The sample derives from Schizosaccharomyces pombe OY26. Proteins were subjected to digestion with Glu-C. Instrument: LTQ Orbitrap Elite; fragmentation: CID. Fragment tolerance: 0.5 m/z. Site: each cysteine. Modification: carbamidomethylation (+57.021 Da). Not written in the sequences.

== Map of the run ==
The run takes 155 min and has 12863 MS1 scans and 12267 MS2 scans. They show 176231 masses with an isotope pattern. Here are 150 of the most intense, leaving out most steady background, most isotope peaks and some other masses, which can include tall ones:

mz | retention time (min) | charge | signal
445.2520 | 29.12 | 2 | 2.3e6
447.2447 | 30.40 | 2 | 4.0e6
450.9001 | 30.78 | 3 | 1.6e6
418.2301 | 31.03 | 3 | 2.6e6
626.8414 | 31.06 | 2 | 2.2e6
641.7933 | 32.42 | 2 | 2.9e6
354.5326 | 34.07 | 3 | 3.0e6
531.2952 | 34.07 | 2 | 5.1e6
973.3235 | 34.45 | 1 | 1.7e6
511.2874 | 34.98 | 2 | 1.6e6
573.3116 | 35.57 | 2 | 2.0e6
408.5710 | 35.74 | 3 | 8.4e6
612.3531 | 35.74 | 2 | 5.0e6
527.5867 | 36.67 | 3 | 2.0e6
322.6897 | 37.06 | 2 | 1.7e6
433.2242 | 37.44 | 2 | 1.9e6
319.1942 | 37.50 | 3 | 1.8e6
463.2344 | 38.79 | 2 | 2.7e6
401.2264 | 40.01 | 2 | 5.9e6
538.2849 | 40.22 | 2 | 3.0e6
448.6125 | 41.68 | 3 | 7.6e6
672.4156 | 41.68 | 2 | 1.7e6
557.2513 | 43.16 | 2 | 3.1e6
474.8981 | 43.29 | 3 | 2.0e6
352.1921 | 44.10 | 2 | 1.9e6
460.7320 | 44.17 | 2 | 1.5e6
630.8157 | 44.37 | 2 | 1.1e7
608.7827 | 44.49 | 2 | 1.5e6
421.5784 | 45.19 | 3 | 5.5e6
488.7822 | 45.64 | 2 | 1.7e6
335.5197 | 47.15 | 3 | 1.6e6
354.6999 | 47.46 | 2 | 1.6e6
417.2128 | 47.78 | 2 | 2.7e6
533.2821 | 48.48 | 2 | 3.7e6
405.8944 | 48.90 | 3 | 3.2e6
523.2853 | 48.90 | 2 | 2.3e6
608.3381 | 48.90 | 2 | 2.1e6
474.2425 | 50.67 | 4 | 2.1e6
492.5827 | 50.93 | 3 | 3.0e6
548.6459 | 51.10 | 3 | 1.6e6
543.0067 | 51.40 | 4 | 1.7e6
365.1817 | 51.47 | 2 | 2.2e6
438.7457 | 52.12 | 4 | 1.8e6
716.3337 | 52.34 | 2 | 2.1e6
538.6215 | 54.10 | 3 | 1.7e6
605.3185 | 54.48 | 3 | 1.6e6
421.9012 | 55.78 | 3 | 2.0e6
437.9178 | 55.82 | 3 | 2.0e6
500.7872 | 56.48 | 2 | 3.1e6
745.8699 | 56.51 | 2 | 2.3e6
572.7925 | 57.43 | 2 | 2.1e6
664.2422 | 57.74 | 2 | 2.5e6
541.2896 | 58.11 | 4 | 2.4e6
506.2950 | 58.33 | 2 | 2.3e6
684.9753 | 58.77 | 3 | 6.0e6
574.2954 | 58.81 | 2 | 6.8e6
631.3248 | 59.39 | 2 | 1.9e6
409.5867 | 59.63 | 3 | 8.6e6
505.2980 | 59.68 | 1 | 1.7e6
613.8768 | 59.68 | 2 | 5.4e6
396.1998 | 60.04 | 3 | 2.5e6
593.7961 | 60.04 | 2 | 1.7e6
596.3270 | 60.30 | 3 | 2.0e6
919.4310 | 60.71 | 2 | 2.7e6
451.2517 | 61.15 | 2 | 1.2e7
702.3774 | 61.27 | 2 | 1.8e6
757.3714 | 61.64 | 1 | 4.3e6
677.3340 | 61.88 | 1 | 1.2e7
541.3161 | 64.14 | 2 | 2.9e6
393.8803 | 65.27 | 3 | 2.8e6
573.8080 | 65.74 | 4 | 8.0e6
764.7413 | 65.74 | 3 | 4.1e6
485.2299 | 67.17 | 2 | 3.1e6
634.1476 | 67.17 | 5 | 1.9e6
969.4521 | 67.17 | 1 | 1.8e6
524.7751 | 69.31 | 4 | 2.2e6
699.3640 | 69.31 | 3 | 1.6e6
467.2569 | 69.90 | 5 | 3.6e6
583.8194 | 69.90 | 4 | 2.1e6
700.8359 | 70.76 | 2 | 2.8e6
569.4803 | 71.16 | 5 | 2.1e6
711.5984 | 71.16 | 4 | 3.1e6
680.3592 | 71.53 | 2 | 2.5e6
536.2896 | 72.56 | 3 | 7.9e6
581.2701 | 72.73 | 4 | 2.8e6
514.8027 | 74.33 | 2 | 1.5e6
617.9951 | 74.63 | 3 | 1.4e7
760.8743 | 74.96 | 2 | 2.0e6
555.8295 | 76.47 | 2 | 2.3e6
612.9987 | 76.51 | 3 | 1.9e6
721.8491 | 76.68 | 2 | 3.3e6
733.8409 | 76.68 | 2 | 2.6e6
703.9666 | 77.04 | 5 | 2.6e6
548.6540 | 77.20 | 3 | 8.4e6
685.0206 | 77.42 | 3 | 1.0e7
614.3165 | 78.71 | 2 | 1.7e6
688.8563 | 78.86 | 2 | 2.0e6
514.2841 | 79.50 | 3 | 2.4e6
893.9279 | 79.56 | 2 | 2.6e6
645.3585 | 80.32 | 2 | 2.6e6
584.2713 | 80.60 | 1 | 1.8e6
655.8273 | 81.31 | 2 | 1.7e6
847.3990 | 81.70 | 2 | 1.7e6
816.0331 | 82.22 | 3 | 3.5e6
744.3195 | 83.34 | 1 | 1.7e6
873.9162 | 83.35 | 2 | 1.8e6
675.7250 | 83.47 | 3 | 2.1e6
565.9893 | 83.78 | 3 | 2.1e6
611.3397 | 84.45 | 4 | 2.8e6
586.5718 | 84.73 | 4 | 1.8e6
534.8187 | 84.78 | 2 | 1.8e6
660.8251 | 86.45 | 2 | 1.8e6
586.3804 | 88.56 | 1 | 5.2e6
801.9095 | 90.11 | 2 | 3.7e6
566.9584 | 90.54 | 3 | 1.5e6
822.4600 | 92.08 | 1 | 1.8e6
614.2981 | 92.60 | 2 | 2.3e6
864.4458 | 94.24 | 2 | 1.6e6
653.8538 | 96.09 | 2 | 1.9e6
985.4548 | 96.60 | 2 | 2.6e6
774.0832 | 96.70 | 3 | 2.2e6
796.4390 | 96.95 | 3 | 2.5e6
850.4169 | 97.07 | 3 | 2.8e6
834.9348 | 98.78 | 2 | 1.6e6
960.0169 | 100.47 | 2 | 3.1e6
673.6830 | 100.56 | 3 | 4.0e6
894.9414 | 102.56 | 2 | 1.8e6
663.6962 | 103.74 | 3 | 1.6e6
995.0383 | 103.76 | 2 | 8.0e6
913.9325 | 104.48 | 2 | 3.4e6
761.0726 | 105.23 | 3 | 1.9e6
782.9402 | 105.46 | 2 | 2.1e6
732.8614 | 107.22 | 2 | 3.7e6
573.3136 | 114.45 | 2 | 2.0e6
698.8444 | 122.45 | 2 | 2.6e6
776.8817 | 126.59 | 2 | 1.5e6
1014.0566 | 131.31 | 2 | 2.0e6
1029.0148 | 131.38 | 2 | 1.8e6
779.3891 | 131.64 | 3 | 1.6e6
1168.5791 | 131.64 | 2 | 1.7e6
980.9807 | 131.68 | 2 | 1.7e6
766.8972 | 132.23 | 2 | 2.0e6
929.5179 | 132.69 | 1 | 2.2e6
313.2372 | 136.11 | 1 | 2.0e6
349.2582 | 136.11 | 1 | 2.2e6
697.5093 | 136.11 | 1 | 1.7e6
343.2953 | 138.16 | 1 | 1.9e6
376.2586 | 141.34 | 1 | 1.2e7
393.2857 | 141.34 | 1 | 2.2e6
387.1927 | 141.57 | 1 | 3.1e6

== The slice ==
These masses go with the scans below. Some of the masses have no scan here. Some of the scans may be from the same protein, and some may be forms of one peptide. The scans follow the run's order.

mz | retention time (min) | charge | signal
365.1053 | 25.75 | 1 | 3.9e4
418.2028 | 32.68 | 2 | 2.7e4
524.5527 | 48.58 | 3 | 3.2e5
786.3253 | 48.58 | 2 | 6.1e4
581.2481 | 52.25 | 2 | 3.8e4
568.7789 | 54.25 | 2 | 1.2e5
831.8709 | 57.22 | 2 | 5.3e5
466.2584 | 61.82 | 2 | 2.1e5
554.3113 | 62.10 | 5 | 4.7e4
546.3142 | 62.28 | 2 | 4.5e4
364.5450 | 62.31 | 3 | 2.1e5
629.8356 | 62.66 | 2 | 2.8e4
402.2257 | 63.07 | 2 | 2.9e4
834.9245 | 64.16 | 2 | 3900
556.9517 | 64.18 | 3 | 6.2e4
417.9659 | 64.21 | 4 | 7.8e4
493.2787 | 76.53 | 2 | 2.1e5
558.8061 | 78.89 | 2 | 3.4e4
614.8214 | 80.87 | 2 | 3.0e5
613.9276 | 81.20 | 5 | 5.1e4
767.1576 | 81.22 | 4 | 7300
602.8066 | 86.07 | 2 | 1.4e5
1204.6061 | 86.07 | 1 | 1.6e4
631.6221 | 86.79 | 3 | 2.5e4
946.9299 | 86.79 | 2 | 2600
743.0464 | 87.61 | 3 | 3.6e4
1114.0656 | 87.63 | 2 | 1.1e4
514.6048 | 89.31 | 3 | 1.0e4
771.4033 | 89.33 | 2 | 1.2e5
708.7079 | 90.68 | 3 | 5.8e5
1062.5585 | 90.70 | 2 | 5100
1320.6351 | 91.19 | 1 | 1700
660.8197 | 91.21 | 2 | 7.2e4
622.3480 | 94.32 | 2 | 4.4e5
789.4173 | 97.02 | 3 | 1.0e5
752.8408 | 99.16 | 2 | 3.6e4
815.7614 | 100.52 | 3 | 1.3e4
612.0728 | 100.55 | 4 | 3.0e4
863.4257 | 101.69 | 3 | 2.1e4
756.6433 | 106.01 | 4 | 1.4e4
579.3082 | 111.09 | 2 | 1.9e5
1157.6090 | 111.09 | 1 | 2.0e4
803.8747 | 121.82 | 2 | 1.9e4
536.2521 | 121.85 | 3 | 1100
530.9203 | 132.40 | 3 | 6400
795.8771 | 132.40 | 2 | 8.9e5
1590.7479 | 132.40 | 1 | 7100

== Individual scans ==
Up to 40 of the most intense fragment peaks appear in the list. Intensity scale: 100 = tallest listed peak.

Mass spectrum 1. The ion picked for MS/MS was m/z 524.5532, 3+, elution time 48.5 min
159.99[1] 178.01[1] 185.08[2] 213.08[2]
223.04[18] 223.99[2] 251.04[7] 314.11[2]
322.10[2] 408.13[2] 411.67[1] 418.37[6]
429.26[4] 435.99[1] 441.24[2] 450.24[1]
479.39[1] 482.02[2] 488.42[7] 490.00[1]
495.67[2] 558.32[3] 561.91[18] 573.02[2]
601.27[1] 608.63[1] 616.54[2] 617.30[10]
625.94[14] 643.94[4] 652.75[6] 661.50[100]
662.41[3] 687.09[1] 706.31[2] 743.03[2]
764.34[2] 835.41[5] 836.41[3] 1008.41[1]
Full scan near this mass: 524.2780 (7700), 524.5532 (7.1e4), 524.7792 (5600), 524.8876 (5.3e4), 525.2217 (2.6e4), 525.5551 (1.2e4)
Assignment: SYAQFCKEEDASH - 99%
Source protein: Putative glycine cleavage system H protein, mitochondrial (gcv3, Q9HDV9)
What each peak is: 223.04 a2, 251.04 b2, 322.10 b3, 408.13 y7^2+, 429.26 y4, 488.42 y8^2+, 495.67 y12^3+, 558.32 y5, 561.91 y9^2+, 625.94 y10^2+, 661.50 y11^2+

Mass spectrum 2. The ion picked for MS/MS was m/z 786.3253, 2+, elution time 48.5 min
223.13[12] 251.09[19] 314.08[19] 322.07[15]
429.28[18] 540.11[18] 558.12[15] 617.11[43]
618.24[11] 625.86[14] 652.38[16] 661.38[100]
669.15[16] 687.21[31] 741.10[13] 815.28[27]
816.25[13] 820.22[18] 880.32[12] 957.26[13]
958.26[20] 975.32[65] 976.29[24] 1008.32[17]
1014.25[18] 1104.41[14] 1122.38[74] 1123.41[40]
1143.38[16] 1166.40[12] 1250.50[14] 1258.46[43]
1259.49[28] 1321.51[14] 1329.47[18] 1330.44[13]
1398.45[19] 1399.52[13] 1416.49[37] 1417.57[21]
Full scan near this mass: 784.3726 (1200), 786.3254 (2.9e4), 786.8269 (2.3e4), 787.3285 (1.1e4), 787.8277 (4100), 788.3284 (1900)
Same neutral mass as scan 1, in a different charge state and at about the same time. The peaks in common include that scan's b2, b3, y4, y5, y10^2+ and y11^2+.
Assignment: SYAQFCKEEDASH - 99%
Source protein: Putative glycine cleavage system H protein, mitochondrial (gcv3, Q9HDV9)
What each peak is: 223.13 a2, 251.09 b2, 314.08 y3, 322.07 b3, 429.28 y4, 540.11 y5-H2O, 558.12 y5, 625.86 y10^2+, 652.38 y11-H2O^2+, 661.38 y11^2+, 669.15 y6-H2O, 687.21 y6, 815.28 y7, 816.25 y7 isotope, 957.26 y8-H2O, 958.26 y8-NH3, 975.32 y8, 976.29 y8 isotope, 1014.25 b8, 1104.41 y9-H2O, 1122.38 y9, 1123.41 y9 isotope, 1143.38 b9, 1250.50 y10, 1258.46 b10, 1259.49 b10 isotope, 1321.51 y11, 1329.47 b11, 1330.44 b11 isotope, 1398.45 b12-H2O, 1416.49 b12, 1417.57 b12 isotope

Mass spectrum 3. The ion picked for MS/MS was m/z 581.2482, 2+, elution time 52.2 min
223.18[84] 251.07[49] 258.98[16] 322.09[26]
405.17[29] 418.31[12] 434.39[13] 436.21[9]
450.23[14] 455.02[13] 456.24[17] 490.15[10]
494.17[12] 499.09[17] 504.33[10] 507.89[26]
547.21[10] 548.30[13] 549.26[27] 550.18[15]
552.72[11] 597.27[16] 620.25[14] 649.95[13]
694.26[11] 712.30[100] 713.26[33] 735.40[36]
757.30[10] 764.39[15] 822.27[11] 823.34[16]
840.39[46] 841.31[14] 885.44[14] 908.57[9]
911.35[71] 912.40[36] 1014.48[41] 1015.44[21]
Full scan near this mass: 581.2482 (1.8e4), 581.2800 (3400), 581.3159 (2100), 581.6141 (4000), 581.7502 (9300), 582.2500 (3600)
Against scan 2, the neutral mass is about 410.15 Da lighter. The peaks in common include that scan's b2, b3 and b8. Shifted by that mass, divided by the ion's charge: scan 2's y7 to 405.17 (y3 here), y9 to 712.30 (y5 here), y10 to 840.39 (y6 here), y11 to 911.35 (y7 here), y11^2+ to 456.24 (y7^2+ here).
Assignment: SYAQFCKEE - 99%
Source protein: Putative glycine cleavage system H protein, mitochondrial (gcv3, Q9HDV9)
What each peak is: 223.18 a2, 251.07 b2, 322.09 b3, 405.17 y3, 450.23 b4, 456.24 y7^2+, 507.89 b8^2+, 547.21 y4-H2O, 597.27 b5, 694.26 y5-H2O, 712.30 y5, 713.26 y5 isotope, 757.30 b6, 823.34 y6-NH3, 840.39 y6, 841.31 y6 isotope, 885.44 b7, 911.35 y7, 912.40 y7 isotope, 1014.48 b8, 1015.44 b8 isotope

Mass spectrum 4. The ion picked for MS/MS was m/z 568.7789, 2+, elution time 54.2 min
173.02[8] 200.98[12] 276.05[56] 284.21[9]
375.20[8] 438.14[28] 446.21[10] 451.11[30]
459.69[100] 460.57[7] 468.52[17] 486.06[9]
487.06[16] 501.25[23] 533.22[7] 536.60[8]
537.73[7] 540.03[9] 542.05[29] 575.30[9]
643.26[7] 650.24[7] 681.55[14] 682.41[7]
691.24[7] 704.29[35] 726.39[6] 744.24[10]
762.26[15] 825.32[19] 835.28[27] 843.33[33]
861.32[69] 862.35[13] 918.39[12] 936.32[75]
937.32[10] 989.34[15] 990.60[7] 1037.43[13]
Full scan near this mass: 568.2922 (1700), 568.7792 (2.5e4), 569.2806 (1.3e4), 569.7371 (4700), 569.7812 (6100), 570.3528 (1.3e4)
Assignment: VTTMEEAVKE - 99%
Source protein: Adenosylhomocysteinase (pi047, O13639)
What each peak is: 173.02 a2, 200.98 b2, 276.05 y2, 284.21 b3-H2O, 375.20 y3, 446.21 y4, 459.69 y8-H2O^2+, 575.30 y5, 691.24 b6, 704.29 y6, 744.24 b7-H2O, 762.26 b7, 835.28 y7, 843.33 b8-H2O, 861.32 b8, 862.35 b8 isotope, 918.39 y8-H2O, 936.32 y8, 937.32 y8 isotope, 989.34 b9, 1037.43 y9

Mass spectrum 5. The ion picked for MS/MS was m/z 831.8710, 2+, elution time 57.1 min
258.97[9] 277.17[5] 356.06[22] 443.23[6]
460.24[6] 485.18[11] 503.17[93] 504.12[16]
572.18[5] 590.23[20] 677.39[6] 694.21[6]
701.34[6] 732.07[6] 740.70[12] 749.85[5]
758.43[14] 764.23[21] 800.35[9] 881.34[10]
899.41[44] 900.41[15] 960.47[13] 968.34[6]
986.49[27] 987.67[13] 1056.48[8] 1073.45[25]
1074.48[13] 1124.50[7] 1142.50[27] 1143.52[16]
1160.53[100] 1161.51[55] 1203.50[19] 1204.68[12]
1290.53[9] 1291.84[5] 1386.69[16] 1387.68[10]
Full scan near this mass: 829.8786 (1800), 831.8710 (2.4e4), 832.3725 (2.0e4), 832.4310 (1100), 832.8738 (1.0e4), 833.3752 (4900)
Assignment: SLGDSPDKVSSSPEEE - 99%
Source protein: Putative glycine cleavage system H protein, mitochondrial (gcv3, Q9HDV9)
What each peak is: 258.97 y2-H2O, 277.17 y2, 443.23 b5-NH3, 460.24 b5, 485.18 y4-H2O, 503.17 y4, 504.12 y4 isotope, 572.18 y5-H2O, 590.23 y5, 677.39 y6, 732.07 y14^2+, 758.43 b15^2+, 764.23 y7, 800.35 b8, 881.34 b9-H2O, 899.41 b9, 900.41 b9 isotope, 968.34 b10-H2O, 986.49 b10, 987.67 b10 isotope, 1056.48 b11-NH3, 1073.45 b11, 1074.48 b11 isotope, 1142.50 b12-H2O, 1160.53 b12, 1161.51 b12 isotope, 1203.50 y11, 1204.68 y11 isotope, 1290.53 y12, 1386.69 b14, 1387.68 b14 isotope

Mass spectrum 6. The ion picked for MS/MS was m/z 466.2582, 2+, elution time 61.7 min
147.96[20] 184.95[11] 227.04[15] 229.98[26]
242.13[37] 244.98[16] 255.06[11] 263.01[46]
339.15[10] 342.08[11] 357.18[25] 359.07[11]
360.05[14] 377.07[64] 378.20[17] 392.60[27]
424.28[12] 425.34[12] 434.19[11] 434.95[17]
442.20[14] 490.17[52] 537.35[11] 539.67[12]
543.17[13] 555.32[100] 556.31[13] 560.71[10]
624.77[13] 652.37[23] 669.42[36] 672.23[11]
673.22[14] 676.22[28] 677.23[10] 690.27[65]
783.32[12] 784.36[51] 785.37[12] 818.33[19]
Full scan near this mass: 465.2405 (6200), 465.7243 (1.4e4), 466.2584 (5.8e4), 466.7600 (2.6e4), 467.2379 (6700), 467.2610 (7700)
Assignment: LKSLLNDE - 99%
Source protein: Putative glycine cleavage system H protein, mitochondrial (gcv3, Q9HDV9)
What each peak is: 147.96 y1, 242.13 b2, 244.98 y2-H2O, 263.01 y2, 359.07 y3-H2O, 360.05 y3-NH3, 377.07 y3, 378.20 y3 isotope, 424.28 b4-H2O, 442.20 b4, 490.17 y4, 537.35 b5-H2O, 555.32 b5, 556.31 b5 isotope, 652.37 b6-NH3, 669.42 b6, 672.23 y6-H2O, 673.22 y6-NH3, 690.27 y6, 784.36 b7, 785.37 b7 isotope, 818.33 y7

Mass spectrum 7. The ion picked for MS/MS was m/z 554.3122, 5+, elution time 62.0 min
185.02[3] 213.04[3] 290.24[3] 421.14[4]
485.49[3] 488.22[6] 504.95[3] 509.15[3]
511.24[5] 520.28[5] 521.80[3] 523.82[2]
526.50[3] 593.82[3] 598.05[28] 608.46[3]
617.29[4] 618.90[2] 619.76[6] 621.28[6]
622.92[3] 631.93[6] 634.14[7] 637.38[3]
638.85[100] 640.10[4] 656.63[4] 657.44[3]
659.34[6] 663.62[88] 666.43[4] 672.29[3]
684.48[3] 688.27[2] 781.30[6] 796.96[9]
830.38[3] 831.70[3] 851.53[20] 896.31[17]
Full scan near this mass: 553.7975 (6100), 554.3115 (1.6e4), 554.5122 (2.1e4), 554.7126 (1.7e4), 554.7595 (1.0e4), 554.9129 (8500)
Assignment: not identified

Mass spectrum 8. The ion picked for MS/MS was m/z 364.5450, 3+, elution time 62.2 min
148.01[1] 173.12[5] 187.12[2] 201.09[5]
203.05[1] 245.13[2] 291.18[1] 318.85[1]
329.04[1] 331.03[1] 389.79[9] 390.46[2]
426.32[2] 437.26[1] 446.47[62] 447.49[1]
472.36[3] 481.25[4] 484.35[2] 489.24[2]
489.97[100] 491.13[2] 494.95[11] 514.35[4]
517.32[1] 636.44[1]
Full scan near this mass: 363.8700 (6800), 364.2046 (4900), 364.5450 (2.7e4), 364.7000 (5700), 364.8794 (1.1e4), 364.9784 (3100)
Assignment: ISLAAFGRKE - 99%
Source protein: Adenosylhomocysteinase (pi047, O13639)
What each peak is: 173.12 a2, 201.09 b2, 389.79 y7^2+, 446.47 y8^2+, 472.36 y4-NH3, 489.97 y9^2+

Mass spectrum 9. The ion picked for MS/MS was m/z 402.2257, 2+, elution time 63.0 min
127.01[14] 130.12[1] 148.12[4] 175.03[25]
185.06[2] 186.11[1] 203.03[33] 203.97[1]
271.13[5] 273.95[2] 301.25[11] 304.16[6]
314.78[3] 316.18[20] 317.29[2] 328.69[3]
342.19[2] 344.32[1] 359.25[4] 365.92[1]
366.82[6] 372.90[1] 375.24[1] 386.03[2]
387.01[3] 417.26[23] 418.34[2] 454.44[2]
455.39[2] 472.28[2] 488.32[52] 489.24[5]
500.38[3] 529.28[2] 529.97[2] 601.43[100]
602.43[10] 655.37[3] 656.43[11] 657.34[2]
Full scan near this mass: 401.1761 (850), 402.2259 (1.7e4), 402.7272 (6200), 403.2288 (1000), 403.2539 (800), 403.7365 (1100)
Assignment: AMLALRE - 99%
Source protein: RNA cytidine acetyltransferase (nat10, P87115)
What each peak is: 148.12 y1, 175.03 a2, 203.03 b2, 301.25 y5^2+, 304.16 y2, 316.18 b3, 328.69 b6^2+, 359.25 a4, 366.82 y6^2+, 417.26 y3, 418.34 y3 isotope, 488.32 y4, 489.24 y4 isotope, 500.38 b5, 601.43 y5, 602.43 y5 isotope, 656.43 b6, 657.34 b6 isotope

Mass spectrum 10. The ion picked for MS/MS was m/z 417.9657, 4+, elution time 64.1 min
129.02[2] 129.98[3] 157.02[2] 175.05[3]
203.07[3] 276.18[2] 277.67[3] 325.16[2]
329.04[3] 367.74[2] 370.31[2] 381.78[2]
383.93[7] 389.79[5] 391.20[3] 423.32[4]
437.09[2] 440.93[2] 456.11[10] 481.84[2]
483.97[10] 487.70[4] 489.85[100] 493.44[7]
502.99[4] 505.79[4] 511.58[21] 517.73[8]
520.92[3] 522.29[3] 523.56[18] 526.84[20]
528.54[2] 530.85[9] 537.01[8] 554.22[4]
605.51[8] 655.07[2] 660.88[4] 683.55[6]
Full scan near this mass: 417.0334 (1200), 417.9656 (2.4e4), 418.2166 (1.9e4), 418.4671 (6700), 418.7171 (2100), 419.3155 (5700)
Assignment: TTTGVHNLYKMFKE - 99%
Source protein: Adenosylhomocysteinase (pi047, O13639)
What each peak is: 175.05 a2, 203.07 b2, 456.11 y11^3+, 483.97 y12-H2O^3+ or y12-NH3^3+, 489.85 y12^3+, 523.56 y13^3+, 537.01 y8^2+, 554.22 y4, 605.51 y9^2+, 655.07 y10^2+, 683.55 y11^2+

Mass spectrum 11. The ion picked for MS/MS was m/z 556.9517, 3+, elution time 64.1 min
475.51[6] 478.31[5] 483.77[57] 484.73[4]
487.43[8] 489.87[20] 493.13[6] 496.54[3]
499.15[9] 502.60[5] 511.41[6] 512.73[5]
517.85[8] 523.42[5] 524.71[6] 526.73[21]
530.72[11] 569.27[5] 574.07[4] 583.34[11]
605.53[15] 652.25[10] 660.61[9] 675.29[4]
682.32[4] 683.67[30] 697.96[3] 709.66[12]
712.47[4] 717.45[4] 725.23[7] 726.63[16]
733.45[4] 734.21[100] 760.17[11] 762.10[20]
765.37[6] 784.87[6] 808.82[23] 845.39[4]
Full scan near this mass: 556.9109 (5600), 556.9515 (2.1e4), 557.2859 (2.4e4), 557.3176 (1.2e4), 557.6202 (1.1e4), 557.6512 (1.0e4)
The same neutral mass as scan 10, at another charge and at about the same time. The peaks in common include that scan's y9^2+, y11^2+ and y12^3+.
Assignment: TTTGVHNLYKMFKE - 90%
Source protein: Adenosylhomocysteinase (pi047, O13639)
What each peak is: 483.77 y12-H2O^3+, 489.87 y12^3+, 605.53 y9^2+, 682.32 y5, 683.67 y11^2+, 734.21 y12^2+, 845.39 y6

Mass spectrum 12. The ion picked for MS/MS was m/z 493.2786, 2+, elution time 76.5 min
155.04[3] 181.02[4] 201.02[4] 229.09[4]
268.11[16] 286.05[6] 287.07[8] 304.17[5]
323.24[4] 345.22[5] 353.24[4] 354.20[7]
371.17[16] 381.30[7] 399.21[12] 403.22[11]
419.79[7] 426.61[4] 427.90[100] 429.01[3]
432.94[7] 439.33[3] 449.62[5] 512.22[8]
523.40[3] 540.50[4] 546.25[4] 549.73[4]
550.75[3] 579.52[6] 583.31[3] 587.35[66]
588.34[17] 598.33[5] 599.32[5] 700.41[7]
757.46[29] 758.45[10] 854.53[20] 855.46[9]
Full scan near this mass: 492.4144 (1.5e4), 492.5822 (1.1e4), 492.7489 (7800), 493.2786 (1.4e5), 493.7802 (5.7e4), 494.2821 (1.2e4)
Assignment: MPGLIAVRE - 99%
Source protein: Adenosylhomocysteinase (pi047, O13639)
What each peak is: 201.02 a2, 229.09 b2, 268.11 b3-H2O, 286.05 b3, 287.07 y2-NH3, 304.17 y2, 371.17 a4, 381.30 b4-H2O, 399.21 b4, 403.22 y3, 427.90 y8^2+, 512.22 b5, 583.31 b6, 587.35 y5, 588.34 y5 isotope, 700.41 y6, 757.46 y7, 758.45 y7 isotope, 854.53 y8, 855.46 y8 isotope

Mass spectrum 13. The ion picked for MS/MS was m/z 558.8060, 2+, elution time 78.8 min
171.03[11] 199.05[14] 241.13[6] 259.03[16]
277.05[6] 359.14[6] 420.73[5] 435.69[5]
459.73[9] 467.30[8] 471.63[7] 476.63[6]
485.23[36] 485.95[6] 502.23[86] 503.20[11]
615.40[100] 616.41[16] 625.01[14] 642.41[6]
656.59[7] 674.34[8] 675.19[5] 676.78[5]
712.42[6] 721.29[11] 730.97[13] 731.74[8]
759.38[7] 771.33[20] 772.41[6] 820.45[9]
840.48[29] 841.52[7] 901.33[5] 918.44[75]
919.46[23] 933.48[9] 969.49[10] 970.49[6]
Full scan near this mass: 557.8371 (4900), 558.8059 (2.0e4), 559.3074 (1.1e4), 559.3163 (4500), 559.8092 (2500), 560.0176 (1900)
Assignment: VVFRLPQEE - 99%
Source protein: Importin subunit beta-5 (kap114, Q10297)
What each peak is: 171.03 a2, 199.05 b2, 259.03 y2-H2O, 277.05 y2, 420.73 b7^2+, 459.73 y7^2+, 485.23 b8^2+ or b4-NH3, 502.23 y4, 503.20 y4 isotope, 615.40 b5 or y5, 712.42 b6, 771.33 y6, 772.41 y6 isotope, 840.48 b7, 841.52 b7 isotope, 901.33 y7-NH3, 918.44 y7, 919.46 y7 isotope, 969.49 b8, 970.49 b8 isotope

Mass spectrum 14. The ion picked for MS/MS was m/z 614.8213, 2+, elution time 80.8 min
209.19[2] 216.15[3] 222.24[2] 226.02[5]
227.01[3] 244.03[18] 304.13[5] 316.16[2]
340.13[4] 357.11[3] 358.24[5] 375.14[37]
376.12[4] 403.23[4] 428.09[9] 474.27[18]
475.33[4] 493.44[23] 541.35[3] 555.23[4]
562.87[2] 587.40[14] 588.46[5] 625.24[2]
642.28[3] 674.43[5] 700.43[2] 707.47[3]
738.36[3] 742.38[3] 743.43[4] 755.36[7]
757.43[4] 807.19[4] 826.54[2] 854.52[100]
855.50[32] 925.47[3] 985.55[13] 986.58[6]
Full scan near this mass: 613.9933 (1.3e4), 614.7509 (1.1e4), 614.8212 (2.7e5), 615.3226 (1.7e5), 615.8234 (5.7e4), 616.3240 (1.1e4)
Compared with scan 12, the neutral mass is about 243.09 Da heavier. The peaks in common include that scan's y2, y3, y5, y6, y7, y8 and y8^2+. Moved by the same mass: that scan's b4 to 642.28 (b6 here), b5 to 755.36 (b7 here), b6 to 826.54 (b8 here).
Assignment: NEMPGLIAVRE - 99%
Source protein: Adenosylhomocysteinase (pi047, O13639)
What each peak is: 216.15 a2, 226.02 b2-H2O, 244.03 b2, 304.13 y2, 357.11 b3-H2O, 358.24 b3-NH3, 375.14 b3, 376.12 b3 isotope, 403.23 y3, 428.09 y8^2+, 474.27 y4, 475.33 y4 isotope, 493.44 y9^2+, 587.40 y5, 588.46 y5 isotope, 625.24 b6-NH3, 642.28 b6, 700.43 y6, 738.36 b7-NH3, 755.36 b7, 757.43 y7, 826.54 b8, 854.52 y8, 855.50 y8 isotope, 925.47 b9, 985.55 y9, 986.58 y9 isotope

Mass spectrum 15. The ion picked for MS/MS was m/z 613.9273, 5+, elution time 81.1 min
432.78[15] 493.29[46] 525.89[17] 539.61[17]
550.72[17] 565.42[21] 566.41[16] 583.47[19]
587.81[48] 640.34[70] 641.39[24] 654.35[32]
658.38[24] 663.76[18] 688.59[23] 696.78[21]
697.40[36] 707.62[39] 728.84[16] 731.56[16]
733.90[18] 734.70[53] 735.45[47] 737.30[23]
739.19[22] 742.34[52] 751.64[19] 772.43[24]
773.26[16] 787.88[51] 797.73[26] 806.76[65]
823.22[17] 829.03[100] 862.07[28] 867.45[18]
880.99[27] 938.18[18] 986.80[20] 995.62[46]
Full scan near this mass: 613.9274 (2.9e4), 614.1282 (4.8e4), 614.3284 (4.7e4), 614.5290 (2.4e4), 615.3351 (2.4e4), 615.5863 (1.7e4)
Assignment: NKLKVPAINVNDSVTKSKFDNLFGCKE - 99%
Source protein: Adenosylhomocysteinase (pi047, O13639)
What each peak is: 432.78 b8^2+, 493.29 y4, 539.61 b10^2+, 565.42 b5-H2O or y9^2+, 583.47 b5, 640.34 y5, 641.39 y5 isotope, 654.35 b12^2+, 688.59 b13-H2O^2+, 697.40 b13^2+, 733.90 b20^3+, 734.70 y19^3+, 751.64 b7, 787.88 y13^2+, 797.73 b15^2+, 867.45 y7, 938.18 y16^2+

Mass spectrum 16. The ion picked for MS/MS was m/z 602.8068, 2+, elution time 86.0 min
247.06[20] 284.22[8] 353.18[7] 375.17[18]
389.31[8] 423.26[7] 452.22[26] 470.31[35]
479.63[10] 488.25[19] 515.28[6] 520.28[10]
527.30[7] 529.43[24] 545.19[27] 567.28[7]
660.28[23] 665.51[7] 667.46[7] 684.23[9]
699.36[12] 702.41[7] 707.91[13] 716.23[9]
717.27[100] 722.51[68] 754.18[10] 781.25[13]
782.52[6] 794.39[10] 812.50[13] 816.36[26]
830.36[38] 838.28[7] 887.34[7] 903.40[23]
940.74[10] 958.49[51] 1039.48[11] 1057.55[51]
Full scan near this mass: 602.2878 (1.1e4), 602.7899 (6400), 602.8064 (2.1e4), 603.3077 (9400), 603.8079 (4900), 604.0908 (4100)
Assignment: TTVSVGDGIGAVE - 99%
Source protein: Putative glycine cleavage system H protein, mitochondrial (gcv3, Q9HDV9)
What each peak is: 247.06 y2, 284.22 b3-H2O, 375.17 y4, 389.31 b4, 470.31 b5-H2O, 488.25 y5 or b5, 545.19 y6 or b6, 660.28 y7 or b7, 699.36 b8-H2O or y8-H2O, 717.27 y8, 816.36 y9, 830.36 b9, 887.34 b10, 903.40 y10, 958.49 b11, 1039.48 b12-H2O, 1057.55 b12

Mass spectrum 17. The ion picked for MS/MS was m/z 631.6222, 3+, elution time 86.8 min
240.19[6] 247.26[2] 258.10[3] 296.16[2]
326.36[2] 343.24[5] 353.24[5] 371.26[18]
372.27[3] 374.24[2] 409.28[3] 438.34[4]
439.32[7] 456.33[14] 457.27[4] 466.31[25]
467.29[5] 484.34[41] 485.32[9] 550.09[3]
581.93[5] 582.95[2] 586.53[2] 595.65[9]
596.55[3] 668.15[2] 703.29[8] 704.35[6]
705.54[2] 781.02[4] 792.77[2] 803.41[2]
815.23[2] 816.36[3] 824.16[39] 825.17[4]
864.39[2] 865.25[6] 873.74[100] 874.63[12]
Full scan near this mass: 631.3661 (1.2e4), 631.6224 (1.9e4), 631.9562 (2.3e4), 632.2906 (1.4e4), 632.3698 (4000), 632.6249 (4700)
Assignment: MKEDSIVCNIGHFDVE - 90%
Source protein: Adenosylhomocysteinase (pi047, O13639)
What each peak is: 247.26 y2, 296.16 b5^2+, 371.26 b3-H2O, 372.27 b3-H2O isotope, 595.65 y10^2+ or b10^2+, 703.29 y6, 803.41 b7, 816.36 y7, 824.16 b14^2+, 873.74 b15^2+

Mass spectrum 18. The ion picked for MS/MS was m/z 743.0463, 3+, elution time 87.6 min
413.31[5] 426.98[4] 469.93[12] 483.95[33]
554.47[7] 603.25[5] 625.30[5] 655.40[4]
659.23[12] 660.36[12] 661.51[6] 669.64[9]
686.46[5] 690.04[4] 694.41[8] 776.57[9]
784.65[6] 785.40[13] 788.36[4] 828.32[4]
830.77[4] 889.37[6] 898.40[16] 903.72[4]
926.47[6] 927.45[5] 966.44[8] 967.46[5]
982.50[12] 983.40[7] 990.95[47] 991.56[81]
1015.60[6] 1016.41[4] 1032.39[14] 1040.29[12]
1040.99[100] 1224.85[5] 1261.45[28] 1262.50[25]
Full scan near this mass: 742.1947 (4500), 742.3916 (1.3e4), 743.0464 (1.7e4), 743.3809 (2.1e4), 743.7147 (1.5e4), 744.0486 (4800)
Assignment: AQKLIAQNVPQFTEPEGEVE - 99%
Source protein: Ribosome biogenesis protein rlp24 (rlp24, Q10353)
What each peak is: 413.31 a4, 483.95 b9^2+, 554.47 b5, 625.30 b6, 659.23 y6, 669.64 b12^2+, 785.40 b14^2+, 788.36 y7, 889.37 y8, 898.40 b16^2+, 926.47 b17^2+, 966.44 b9, 967.46 b9 isotope, 982.50 b18-NH3^2+ or b18-H2O^2+, 990.95 b18^2+, 1040.99 b19^2+, 1261.45 y11, 1262.50 y11 isotope

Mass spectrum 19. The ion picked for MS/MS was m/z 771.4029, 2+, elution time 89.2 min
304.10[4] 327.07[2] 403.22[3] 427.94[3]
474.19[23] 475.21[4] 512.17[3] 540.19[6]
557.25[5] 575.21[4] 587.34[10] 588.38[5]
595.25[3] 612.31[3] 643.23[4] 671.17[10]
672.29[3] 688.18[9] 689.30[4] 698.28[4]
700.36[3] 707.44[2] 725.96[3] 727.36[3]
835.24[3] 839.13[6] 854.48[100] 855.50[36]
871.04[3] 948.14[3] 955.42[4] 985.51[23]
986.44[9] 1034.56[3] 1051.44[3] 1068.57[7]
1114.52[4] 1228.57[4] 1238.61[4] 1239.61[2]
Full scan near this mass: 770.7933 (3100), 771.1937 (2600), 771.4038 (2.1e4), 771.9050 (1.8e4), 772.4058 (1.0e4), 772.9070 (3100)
Compared with scan 14, this peptide measures about 313.16 Da heavier. Recurring here: scan 14's y2, y3, y4, y5, y6, y8 and y9. Moved by the same mass: that scan's b2 to 557.25 (b5 here), b3 to 688.18 (b6 here), b6 to 955.42 (b9 here), b7 to 1068.57 (b10 here), b9 to 1238.61 (b12 here).
Assignment: IAENEMPGLIAVRE - 99%
Source protein: Adenosylhomocysteinase (pi047, O13639)
What each peak is: 304.10 y2, 403.22 y3, 474.19 y4, 475.21 y4 isotope, 540.19 b5-NH3, 557.25 b5, 587.34 y5, 588.38 y5 isotope, 671.17 b6-NH3, 672.29 b6-NH3 isotope, 688.18 b6, 689.30 b6 isotope, 700.36 y6, 854.48 y8, 855.50 y8 isotope, 955.42 b9, 985.51 y9, 986.44 y9 isotope, 1051.44 b10-NH3, 1068.57 b10, 1114.52 y10, 1228.57 y11, 1238.61 b12, 1239.61 b12 isotope

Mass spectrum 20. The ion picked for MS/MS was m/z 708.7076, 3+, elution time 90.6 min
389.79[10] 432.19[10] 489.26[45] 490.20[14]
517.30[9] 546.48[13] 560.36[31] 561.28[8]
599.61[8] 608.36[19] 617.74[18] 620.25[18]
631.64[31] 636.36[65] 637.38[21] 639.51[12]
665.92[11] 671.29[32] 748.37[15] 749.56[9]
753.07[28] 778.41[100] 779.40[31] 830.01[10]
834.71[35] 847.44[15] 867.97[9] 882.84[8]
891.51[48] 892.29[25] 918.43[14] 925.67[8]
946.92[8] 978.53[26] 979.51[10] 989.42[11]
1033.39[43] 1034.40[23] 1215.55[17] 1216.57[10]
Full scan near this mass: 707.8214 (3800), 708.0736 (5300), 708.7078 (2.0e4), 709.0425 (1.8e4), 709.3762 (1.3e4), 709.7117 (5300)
Assignment: [+42.0106]-ATQNYKVADISLAAFGRKE - 99%
Source protein: Adenosylhomocysteinase (pi047, O13639)
What each peak is: 389.79 y7^2+, 432.19 y3, 489.26 y4, 490.20 y4 isotope, 517.30 b9^2+, 546.48 y10^2+, 608.36 b11-H2O^2+, 620.25 b5, 636.36 y5, 637.38 y5 isotope, 639.51 y12^2+, 671.29 y18^3+, 748.37 b6, 749.56 b6 isotope, 753.07 y14^2+, 778.41 y7, 779.40 y7 isotope, 834.71 y15^2+, 847.44 b7, 891.51 y8, 918.43 b8, 978.53 y9, 979.51 y9 isotope, 989.42 b18^2+, 1033.39 b9, 1034.40 b9 isotope, 1215.55 b11-H2O, 1216.57 b11-H2O isotope

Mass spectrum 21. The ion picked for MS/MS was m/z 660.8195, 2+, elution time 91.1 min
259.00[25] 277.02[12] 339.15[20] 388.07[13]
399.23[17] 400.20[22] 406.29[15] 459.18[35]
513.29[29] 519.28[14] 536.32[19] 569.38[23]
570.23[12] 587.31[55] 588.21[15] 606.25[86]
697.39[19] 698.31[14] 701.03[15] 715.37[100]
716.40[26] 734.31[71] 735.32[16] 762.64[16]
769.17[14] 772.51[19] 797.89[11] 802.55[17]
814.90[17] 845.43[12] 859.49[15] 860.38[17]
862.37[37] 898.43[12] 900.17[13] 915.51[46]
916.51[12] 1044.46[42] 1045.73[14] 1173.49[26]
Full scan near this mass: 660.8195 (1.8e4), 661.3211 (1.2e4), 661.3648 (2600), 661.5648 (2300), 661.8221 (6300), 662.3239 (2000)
Assignment: FTPLQQSLEEE - 99%
Source protein: RNA cytidine acetyltransferase (nat10, P87115)
What each peak is: 259.00 y2-H2O, 277.02 y2, 388.07 y3-H2O, 459.18 b4, 519.28 y4, 569.38 b5-H2O, 587.31 b5, 606.25 y5, 697.39 b6-H2O, 715.37 b6, 716.40 b6 isotope, 734.31 y6, 735.32 y6 isotope, 862.37 y7, 898.43 b8-NH3, 915.51 b8, 916.51 b8 isotope, 1044.46 b9, 1173.49 y10 or b10

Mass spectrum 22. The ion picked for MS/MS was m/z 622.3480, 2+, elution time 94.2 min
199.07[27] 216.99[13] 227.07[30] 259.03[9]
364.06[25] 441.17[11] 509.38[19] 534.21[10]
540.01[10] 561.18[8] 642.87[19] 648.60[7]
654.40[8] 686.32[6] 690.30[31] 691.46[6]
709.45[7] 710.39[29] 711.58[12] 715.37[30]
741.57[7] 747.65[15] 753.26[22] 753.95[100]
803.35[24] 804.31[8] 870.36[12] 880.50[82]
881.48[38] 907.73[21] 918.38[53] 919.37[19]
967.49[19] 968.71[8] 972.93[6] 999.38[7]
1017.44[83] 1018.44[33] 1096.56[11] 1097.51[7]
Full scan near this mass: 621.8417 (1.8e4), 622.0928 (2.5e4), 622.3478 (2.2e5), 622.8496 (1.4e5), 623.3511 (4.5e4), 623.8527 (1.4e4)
Assignment: LLVDIRGISEE - 99%
Source protein: Adenosylhomocysteinase (pi047, O13639)
What each peak is: 199.07 a2, 227.07 b2, 259.03 y2-H2O, 364.06 y3, 441.17 b4, 509.38 y9^2+, 534.21 y5, 690.30 y6, 691.46 y6 isotope, 710.39 b6, 711.58 b6 isotope, 803.35 y7, 804.31 y7 isotope, 880.50 b8, 881.48 b8 isotope, 918.38 y8, 919.37 y8 isotope, 967.49 b9, 999.38 y9-H2O, 1017.44 y9, 1018.44 y9 isotope, 1096.56 b10, 1097.51 b10 isotope

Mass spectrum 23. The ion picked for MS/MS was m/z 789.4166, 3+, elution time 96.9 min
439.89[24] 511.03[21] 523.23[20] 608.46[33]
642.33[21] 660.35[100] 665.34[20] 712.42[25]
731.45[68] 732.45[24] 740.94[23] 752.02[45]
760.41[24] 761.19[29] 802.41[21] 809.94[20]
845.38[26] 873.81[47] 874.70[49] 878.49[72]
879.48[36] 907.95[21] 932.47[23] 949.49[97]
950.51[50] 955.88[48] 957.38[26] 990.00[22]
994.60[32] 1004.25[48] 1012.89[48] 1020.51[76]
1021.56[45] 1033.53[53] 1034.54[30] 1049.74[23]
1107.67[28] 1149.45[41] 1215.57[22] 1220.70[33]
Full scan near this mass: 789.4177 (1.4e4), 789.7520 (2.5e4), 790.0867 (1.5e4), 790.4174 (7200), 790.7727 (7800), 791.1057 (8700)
Compared with scan 20, the neutral mass is about 242.13 Da heavier. Shared peaks include that scan's b9. Moved by the same mass, divided by the ion's charge: that scan's y4 to 731.45 (y6 here), y5 to 878.49 (y7 here), y7 to 1020.51 (y9 here), y7^2+ to 511.03 (y9^2+ here), y9 to 1220.70 (y11 here).
Assignment: [+42.0106]-ATQNYKVADISLAAFGRKELE - 99%
Source protein: Adenosylhomocysteinase (pi047, O13639)
What each peak is: 511.03 y9^2+, 608.46 b11-H2O^2+, 665.34 b12-NH3^2+ or b12-H2O^2+, 731.45 y6, 732.45 y6 isotope, 760.41 y14^2+, 873.81 y16^2+, 878.49 y7, 879.48 y7 isotope, 932.47 y8-NH3, 949.49 y8, 950.51 y8 isotope, 955.88 y17^2+, 1012.89 y18^2+, 1020.51 y9, 1021.56 y9 isotope, 1033.53 b9, 1034.54 b9 isotope, 1220.70 y11

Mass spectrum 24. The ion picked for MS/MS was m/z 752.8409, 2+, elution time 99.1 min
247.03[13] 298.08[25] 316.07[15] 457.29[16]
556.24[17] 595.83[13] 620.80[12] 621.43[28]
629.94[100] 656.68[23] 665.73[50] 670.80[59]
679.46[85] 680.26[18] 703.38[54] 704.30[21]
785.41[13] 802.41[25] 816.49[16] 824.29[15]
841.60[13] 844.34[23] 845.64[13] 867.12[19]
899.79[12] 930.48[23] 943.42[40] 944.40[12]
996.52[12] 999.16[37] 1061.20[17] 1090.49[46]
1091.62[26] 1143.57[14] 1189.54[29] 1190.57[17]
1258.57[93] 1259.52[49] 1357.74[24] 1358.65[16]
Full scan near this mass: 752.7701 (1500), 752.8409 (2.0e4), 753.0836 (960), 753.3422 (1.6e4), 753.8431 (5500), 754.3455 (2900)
Compared with scan 17, this peptide measures about 388.18 Da lighter. Shared peaks include scan 17's y2, y6 and y7. Shifted by that mass, divided by the ion's charge: that scan's b14^2+ to 629.94 (b11^2+ here), b15^2+ to 679.46 (b12^2+ here).
Assignment: DSIVCNIGHFDVE - 99%
Source protein: Adenosylhomocysteinase (pi047, O13639)
What each peak is: 247.03 y2, 298.08 b3-H2O, 316.07 b3, 629.94 b11^2+, 679.46 b12^2+, 703.38 y6, 704.30 y6 isotope, 785.41 b7-NH3, 802.41 b7, 816.49 y7, 930.48 y8, 996.52 b9, 1090.49 y9, 1091.62 y9 isotope, 1143.57 b10, 1189.54 y10, 1190.57 y10 isotope, 1258.57 b11, 1259.52 b11 isotope, 1357.74 b12, 1358.65 b12 isotope

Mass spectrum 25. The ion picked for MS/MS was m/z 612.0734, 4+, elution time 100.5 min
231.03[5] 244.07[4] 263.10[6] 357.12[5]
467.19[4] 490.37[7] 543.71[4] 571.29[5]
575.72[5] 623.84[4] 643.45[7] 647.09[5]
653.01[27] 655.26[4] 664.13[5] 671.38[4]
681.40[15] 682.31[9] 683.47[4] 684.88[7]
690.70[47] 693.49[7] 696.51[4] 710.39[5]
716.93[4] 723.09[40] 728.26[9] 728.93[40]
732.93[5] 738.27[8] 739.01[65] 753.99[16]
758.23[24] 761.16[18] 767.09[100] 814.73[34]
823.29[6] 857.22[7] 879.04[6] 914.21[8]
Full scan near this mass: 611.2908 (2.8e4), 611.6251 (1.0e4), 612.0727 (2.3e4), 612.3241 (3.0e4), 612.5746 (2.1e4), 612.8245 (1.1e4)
Assignment: GWICKIKLSSPDELKSLLNDE - 99%
Source protein: Putative glycine cleavage system H protein, mitochondrial (gcv3, Q9HDV9)
What each peak is: 244.07 b2, 263.10 y2, 357.12 b3, 490.37 y4, 653.01 b17^3+, 690.70 b18^3+ or y6, 693.49 b12^2+, 758.23 b13^2+, 761.16 b20-H2O^3+ or b20-NH3^3+, 767.09 b20^3+, 814.73 b14^2+

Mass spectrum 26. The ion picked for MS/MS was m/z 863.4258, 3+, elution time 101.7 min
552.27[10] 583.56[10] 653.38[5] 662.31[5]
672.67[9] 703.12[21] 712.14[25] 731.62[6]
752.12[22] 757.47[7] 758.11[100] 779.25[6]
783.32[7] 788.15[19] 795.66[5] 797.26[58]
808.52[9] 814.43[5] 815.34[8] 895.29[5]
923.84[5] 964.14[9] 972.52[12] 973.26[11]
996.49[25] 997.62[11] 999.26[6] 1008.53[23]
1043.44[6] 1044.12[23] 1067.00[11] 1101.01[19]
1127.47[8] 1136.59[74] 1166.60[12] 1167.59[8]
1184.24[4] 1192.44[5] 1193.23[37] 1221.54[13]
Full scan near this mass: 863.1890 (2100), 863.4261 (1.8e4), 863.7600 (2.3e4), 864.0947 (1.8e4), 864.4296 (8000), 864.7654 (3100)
Assignment: HEWVKVDGDVGTVGITSYAANALGE - 99%
Source protein: Putative glycine cleavage system H protein, mitochondrial (gcv3, Q9HDV9)
What each peak is: 552.27 b4, 583.56 b10^2+, 653.38 b12-H2O^2+, 672.67 b19^3+, 703.12 b13-H2O^2+, 712.14 b13^2+, 731.62 b14-H2O^2+, 758.11 b22^3+, 779.25 b6, 788.15 b15-H2O^2+, 797.26 b15^2+, 808.52 y8, 895.29 y9, 972.52 b18^2+, 996.49 y10, 997.62 y10 isotope, 1043.44 b20^2+, 1101.01 b21^2+, 1166.60 y12, 1167.59 y12 isotope, 1221.54 b24^2+

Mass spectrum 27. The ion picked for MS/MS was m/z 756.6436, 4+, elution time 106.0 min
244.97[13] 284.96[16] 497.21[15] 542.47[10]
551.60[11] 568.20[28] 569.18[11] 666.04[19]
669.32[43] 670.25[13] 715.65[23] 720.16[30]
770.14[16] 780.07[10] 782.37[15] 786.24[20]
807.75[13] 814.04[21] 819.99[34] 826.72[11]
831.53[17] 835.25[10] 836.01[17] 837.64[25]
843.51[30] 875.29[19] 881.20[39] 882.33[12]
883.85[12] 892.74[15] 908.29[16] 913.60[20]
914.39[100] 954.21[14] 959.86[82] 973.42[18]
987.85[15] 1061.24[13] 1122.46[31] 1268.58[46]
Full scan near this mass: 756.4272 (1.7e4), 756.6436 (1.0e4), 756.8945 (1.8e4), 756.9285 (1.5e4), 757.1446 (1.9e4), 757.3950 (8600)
Assignment: QQLKSFPSGKPLNMILDDGGDLTALVHE - 90%
Source protein: Adenosylhomocysteinase (pi047, O13639)
What each peak is: 284.96 y2, 497.21 y4, 568.20 y5, 569.18 y5 isotope, 669.32 y6, 670.25 y6 isotope, 782.37 y7, 835.25 b15^2+, 843.51 b24^3+, 881.20 b25^3+, 913.60 y17^2+, 959.86 b27^3+ or y27-H2O^3+, 973.42 b9

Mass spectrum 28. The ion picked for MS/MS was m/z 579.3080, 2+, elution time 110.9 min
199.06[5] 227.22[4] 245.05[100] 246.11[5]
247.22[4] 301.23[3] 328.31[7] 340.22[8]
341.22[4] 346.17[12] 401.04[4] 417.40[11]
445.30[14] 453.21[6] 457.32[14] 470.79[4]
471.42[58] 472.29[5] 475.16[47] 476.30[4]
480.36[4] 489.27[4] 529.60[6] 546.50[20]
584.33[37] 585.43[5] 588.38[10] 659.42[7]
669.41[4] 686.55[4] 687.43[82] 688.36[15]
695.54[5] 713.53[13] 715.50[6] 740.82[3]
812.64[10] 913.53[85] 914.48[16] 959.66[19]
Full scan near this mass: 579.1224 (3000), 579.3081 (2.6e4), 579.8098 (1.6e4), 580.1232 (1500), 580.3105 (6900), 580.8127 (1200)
Assignment: VVFVELPEPE - 99%
Source protein: Putative glycine cleavage system H protein, mitochondrial (gcv3, Q9HDV9)
What each peak is: 199.06 b2, 227.22 y2-H2O, 245.05 y2, 328.31 b3-H2O, 346.17 b3, 417.40 a4, 445.30 b4, 453.21 y4-H2O, 471.42 y4, 472.29 y4 isotope, 584.33 y5, 585.43 y5 isotope, 659.42 a6, 669.41 b6-H2O, 687.43 b6, 688.36 b6 isotope, 713.53 y6, 812.64 y7, 913.53 b8, 914.48 b8 isotope, 959.66 y8

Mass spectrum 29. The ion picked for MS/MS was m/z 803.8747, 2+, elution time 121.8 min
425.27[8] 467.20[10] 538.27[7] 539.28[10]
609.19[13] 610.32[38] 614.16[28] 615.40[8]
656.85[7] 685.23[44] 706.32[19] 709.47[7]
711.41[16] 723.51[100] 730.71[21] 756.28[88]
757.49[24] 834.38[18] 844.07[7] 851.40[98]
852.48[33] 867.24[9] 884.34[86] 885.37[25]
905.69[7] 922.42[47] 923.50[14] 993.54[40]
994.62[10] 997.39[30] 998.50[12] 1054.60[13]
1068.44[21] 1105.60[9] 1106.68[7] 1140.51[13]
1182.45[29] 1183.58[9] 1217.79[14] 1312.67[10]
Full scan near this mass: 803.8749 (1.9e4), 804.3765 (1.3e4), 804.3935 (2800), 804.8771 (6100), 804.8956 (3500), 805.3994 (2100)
Assignment: VDPINALQAAM[+15.9949]DGFE - 99%
Source protein: Adenosylhomocysteinase (pi047, O13639)
What each peak is: 425.27 b4, 467.20 y4, 539.28 b5, 610.32 b6, 614.16 y5, 685.23 y6, 706.32 b7-NH3, 723.51 b7, 756.28 y7, 834.38 b8-NH3, 851.40 b8, 852.48 b8 isotope, 867.24 y8-NH3, 884.34 y8, 885.37 y8 isotope, 922.42 b9, 923.50 b9 isotope, 993.54 b10, 994.62 b10 isotope, 997.39 y9, 998.50 y9 isotope, 1068.44 y10, 1140.51 b11, 1182.45 y11, 1183.58 y11 isotope, 1312.67 b13

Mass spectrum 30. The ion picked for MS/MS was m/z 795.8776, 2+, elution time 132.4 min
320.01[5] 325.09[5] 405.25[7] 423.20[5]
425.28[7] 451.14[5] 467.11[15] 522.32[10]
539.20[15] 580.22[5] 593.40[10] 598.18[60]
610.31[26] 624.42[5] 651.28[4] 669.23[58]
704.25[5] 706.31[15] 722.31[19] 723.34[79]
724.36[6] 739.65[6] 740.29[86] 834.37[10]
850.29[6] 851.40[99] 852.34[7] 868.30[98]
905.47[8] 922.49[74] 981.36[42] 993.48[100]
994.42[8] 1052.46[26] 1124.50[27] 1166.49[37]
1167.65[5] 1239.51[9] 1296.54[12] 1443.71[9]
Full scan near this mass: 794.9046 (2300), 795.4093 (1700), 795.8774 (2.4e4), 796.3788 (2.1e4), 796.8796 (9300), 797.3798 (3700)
Against scan 29, the neutral mass is about 15.99 Da lighter. Shared peaks include that scan's b4, b5, b6, b7, b8, b9, b10 and y4. Shifted by that mass: scan 29's b11 to 1124.50, b13 to 1296.54, y5 to 598.18, y6 to 669.23, y7 to 740.29.
Assignment: VDPINALQAAMDGFE - 99%
Source protein: Adenosylhomocysteinase (pi047, O13639)
What each peak is: 425.28 b4, 467.11 y4, 522.32 b5-NH3, 539.20 b5, 580.22 y5-H2O, 598.18 y5, 610.31 b6, 651.28 y6-H2O, 669.23 y6, 706.31 b7-NH3, 722.31 y7-H2O, 723.34 b7, 724.36 b7 isotope, 740.29 y7, 834.37 b8-NH3, 850.29 y8-H2O, 851.40 b8, 852.34 b8 isotope, 868.30 y8, 905.47 b9-NH3, 922.49 b9, 981.36 y9, 993.48 b10, 994.42 b10 isotope, 1052.46 y10, 1124.50 b11, 1166.49 y11, 1167.65 y11 isotope, 1239.51 b12, 1296.54 b13, 1443.71 b14

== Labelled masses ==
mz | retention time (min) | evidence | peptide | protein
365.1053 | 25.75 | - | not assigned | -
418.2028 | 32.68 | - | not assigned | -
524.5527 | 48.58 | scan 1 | SYAQFCKEEDASH | gcv3
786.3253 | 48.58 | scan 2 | SYAQFCKEEDASH | gcv3
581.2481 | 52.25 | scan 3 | SYAQFCKEE | gcv3
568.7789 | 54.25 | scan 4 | VTTMEEAVKE | pi047
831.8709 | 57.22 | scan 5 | SLGDSPDKVSSSPEEE | gcv3
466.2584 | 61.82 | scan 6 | LKSLLNDE | gcv3
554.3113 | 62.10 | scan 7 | not assigned | -
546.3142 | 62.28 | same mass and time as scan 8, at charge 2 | ISLAAFGRKE | pi047
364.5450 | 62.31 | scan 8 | ISLAAFGRKE | pi047
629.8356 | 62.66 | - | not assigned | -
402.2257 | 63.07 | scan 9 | AMLALRE | nat10
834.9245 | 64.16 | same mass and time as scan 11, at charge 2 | TTTGVHNLYKMFKE | pi047
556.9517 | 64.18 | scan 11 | TTTGVHNLYKMFKE | pi047
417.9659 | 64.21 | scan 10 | TTTGVHNLYKMFKE | pi047
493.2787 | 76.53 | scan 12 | MPGLIAVRE | pi047
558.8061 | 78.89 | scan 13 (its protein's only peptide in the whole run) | VVFRLPQEE | kap114 (rests on one peptide)
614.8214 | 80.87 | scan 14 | NEMPGLIAVRE | pi047
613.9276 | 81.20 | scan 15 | NKLKVPAINVNDSVTKSKFDNLFGCKE | pi047
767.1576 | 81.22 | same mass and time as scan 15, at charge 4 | NKLKVPAINVNDSVTKSKFDNLFGCKE | pi047
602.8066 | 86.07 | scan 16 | TTVSVGDGIGAVE | gcv3
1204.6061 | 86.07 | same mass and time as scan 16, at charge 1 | TTVSVGDGIGAVE | gcv3
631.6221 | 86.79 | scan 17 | MKEDSIVCNIGHFDVE | pi047
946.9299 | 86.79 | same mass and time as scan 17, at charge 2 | MKEDSIVCNIGHFDVE | pi047
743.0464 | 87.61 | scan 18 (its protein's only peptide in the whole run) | AQKLIAQNVPQFTEPEGEVE | rlp24 (rests on one peptide)
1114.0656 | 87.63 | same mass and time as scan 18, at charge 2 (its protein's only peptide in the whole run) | AQKLIAQNVPQFTEPEGEVE | rlp24 (rests on one peptide)
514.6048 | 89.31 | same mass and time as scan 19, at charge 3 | IAENEMPGLIAVRE | pi047
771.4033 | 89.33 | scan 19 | IAENEMPGLIAVRE | pi047
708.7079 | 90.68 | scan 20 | [+42.0106]-ATQNYKVADISLAAFGRKE | pi047
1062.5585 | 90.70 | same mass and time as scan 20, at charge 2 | [+42.0106]-ATQNYKVADISLAAFGRKE | pi047
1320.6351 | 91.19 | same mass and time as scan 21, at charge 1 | FTPLQQSLEEE | nat10
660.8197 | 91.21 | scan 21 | FTPLQQSLEEE | nat10
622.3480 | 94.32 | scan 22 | LLVDIRGISEE | pi047
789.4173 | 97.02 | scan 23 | [+42.0106]-ATQNYKVADISLAAFGRKELE | pi047
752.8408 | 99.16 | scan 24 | DSIVCNIGHFDVE | pi047
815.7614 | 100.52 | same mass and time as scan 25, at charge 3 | GWICKIKLSSPDELKSLLNDE | gcv3
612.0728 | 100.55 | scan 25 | GWICKIKLSSPDELKSLLNDE | gcv3
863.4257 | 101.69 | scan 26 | HEWVKVDGDVGTVGITSYAANALGE | gcv3
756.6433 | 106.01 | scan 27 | QQLKSFPSGKPLNMILDDGGDLTALVHE | pi047
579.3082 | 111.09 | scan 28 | VVFVELPEPE | gcv3
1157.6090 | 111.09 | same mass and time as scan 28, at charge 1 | VVFVELPEPE | gcv3
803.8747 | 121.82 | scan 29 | VDPINALQAAM[+15.9949]DGFE | pi047
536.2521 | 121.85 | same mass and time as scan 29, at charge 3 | VDPINALQAAM[+15.9949]DGFE | pi047
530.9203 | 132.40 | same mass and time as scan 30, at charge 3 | VDPINALQAAMDGFE | pi047
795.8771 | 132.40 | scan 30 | VDPINALQAAMDGFE | pi047
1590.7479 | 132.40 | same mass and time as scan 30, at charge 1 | VDPINALQAAMDGFE | pi047

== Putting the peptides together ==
- Scans 1, 2, 3, 5, 6, 16, 25, 26 and 28: 8 peptides of Putative glycine cleavage system H protein, mitochondrial (gcv3, Q9HDV9). These scans cover residues 51-98 and 120-169 of its 169 residues.
- Scans 4, 8, 10, 11, 12, 14, 15, 17, 19, 20, 22, 23, 24, 27, 29 and 30: 14 peptides of Adenosylhomocysteinase (pi047, O13639). These scans cover residues 2-36, 115-142, 147-198, 245-269 and 291-306 of its 433 residues.
- Scans 9 and 21: 2 peptides of RNA cytidine acetyltransferase (nat10, P87115). These scans cover residues 937-947 and 955-961 of its 1033 residues.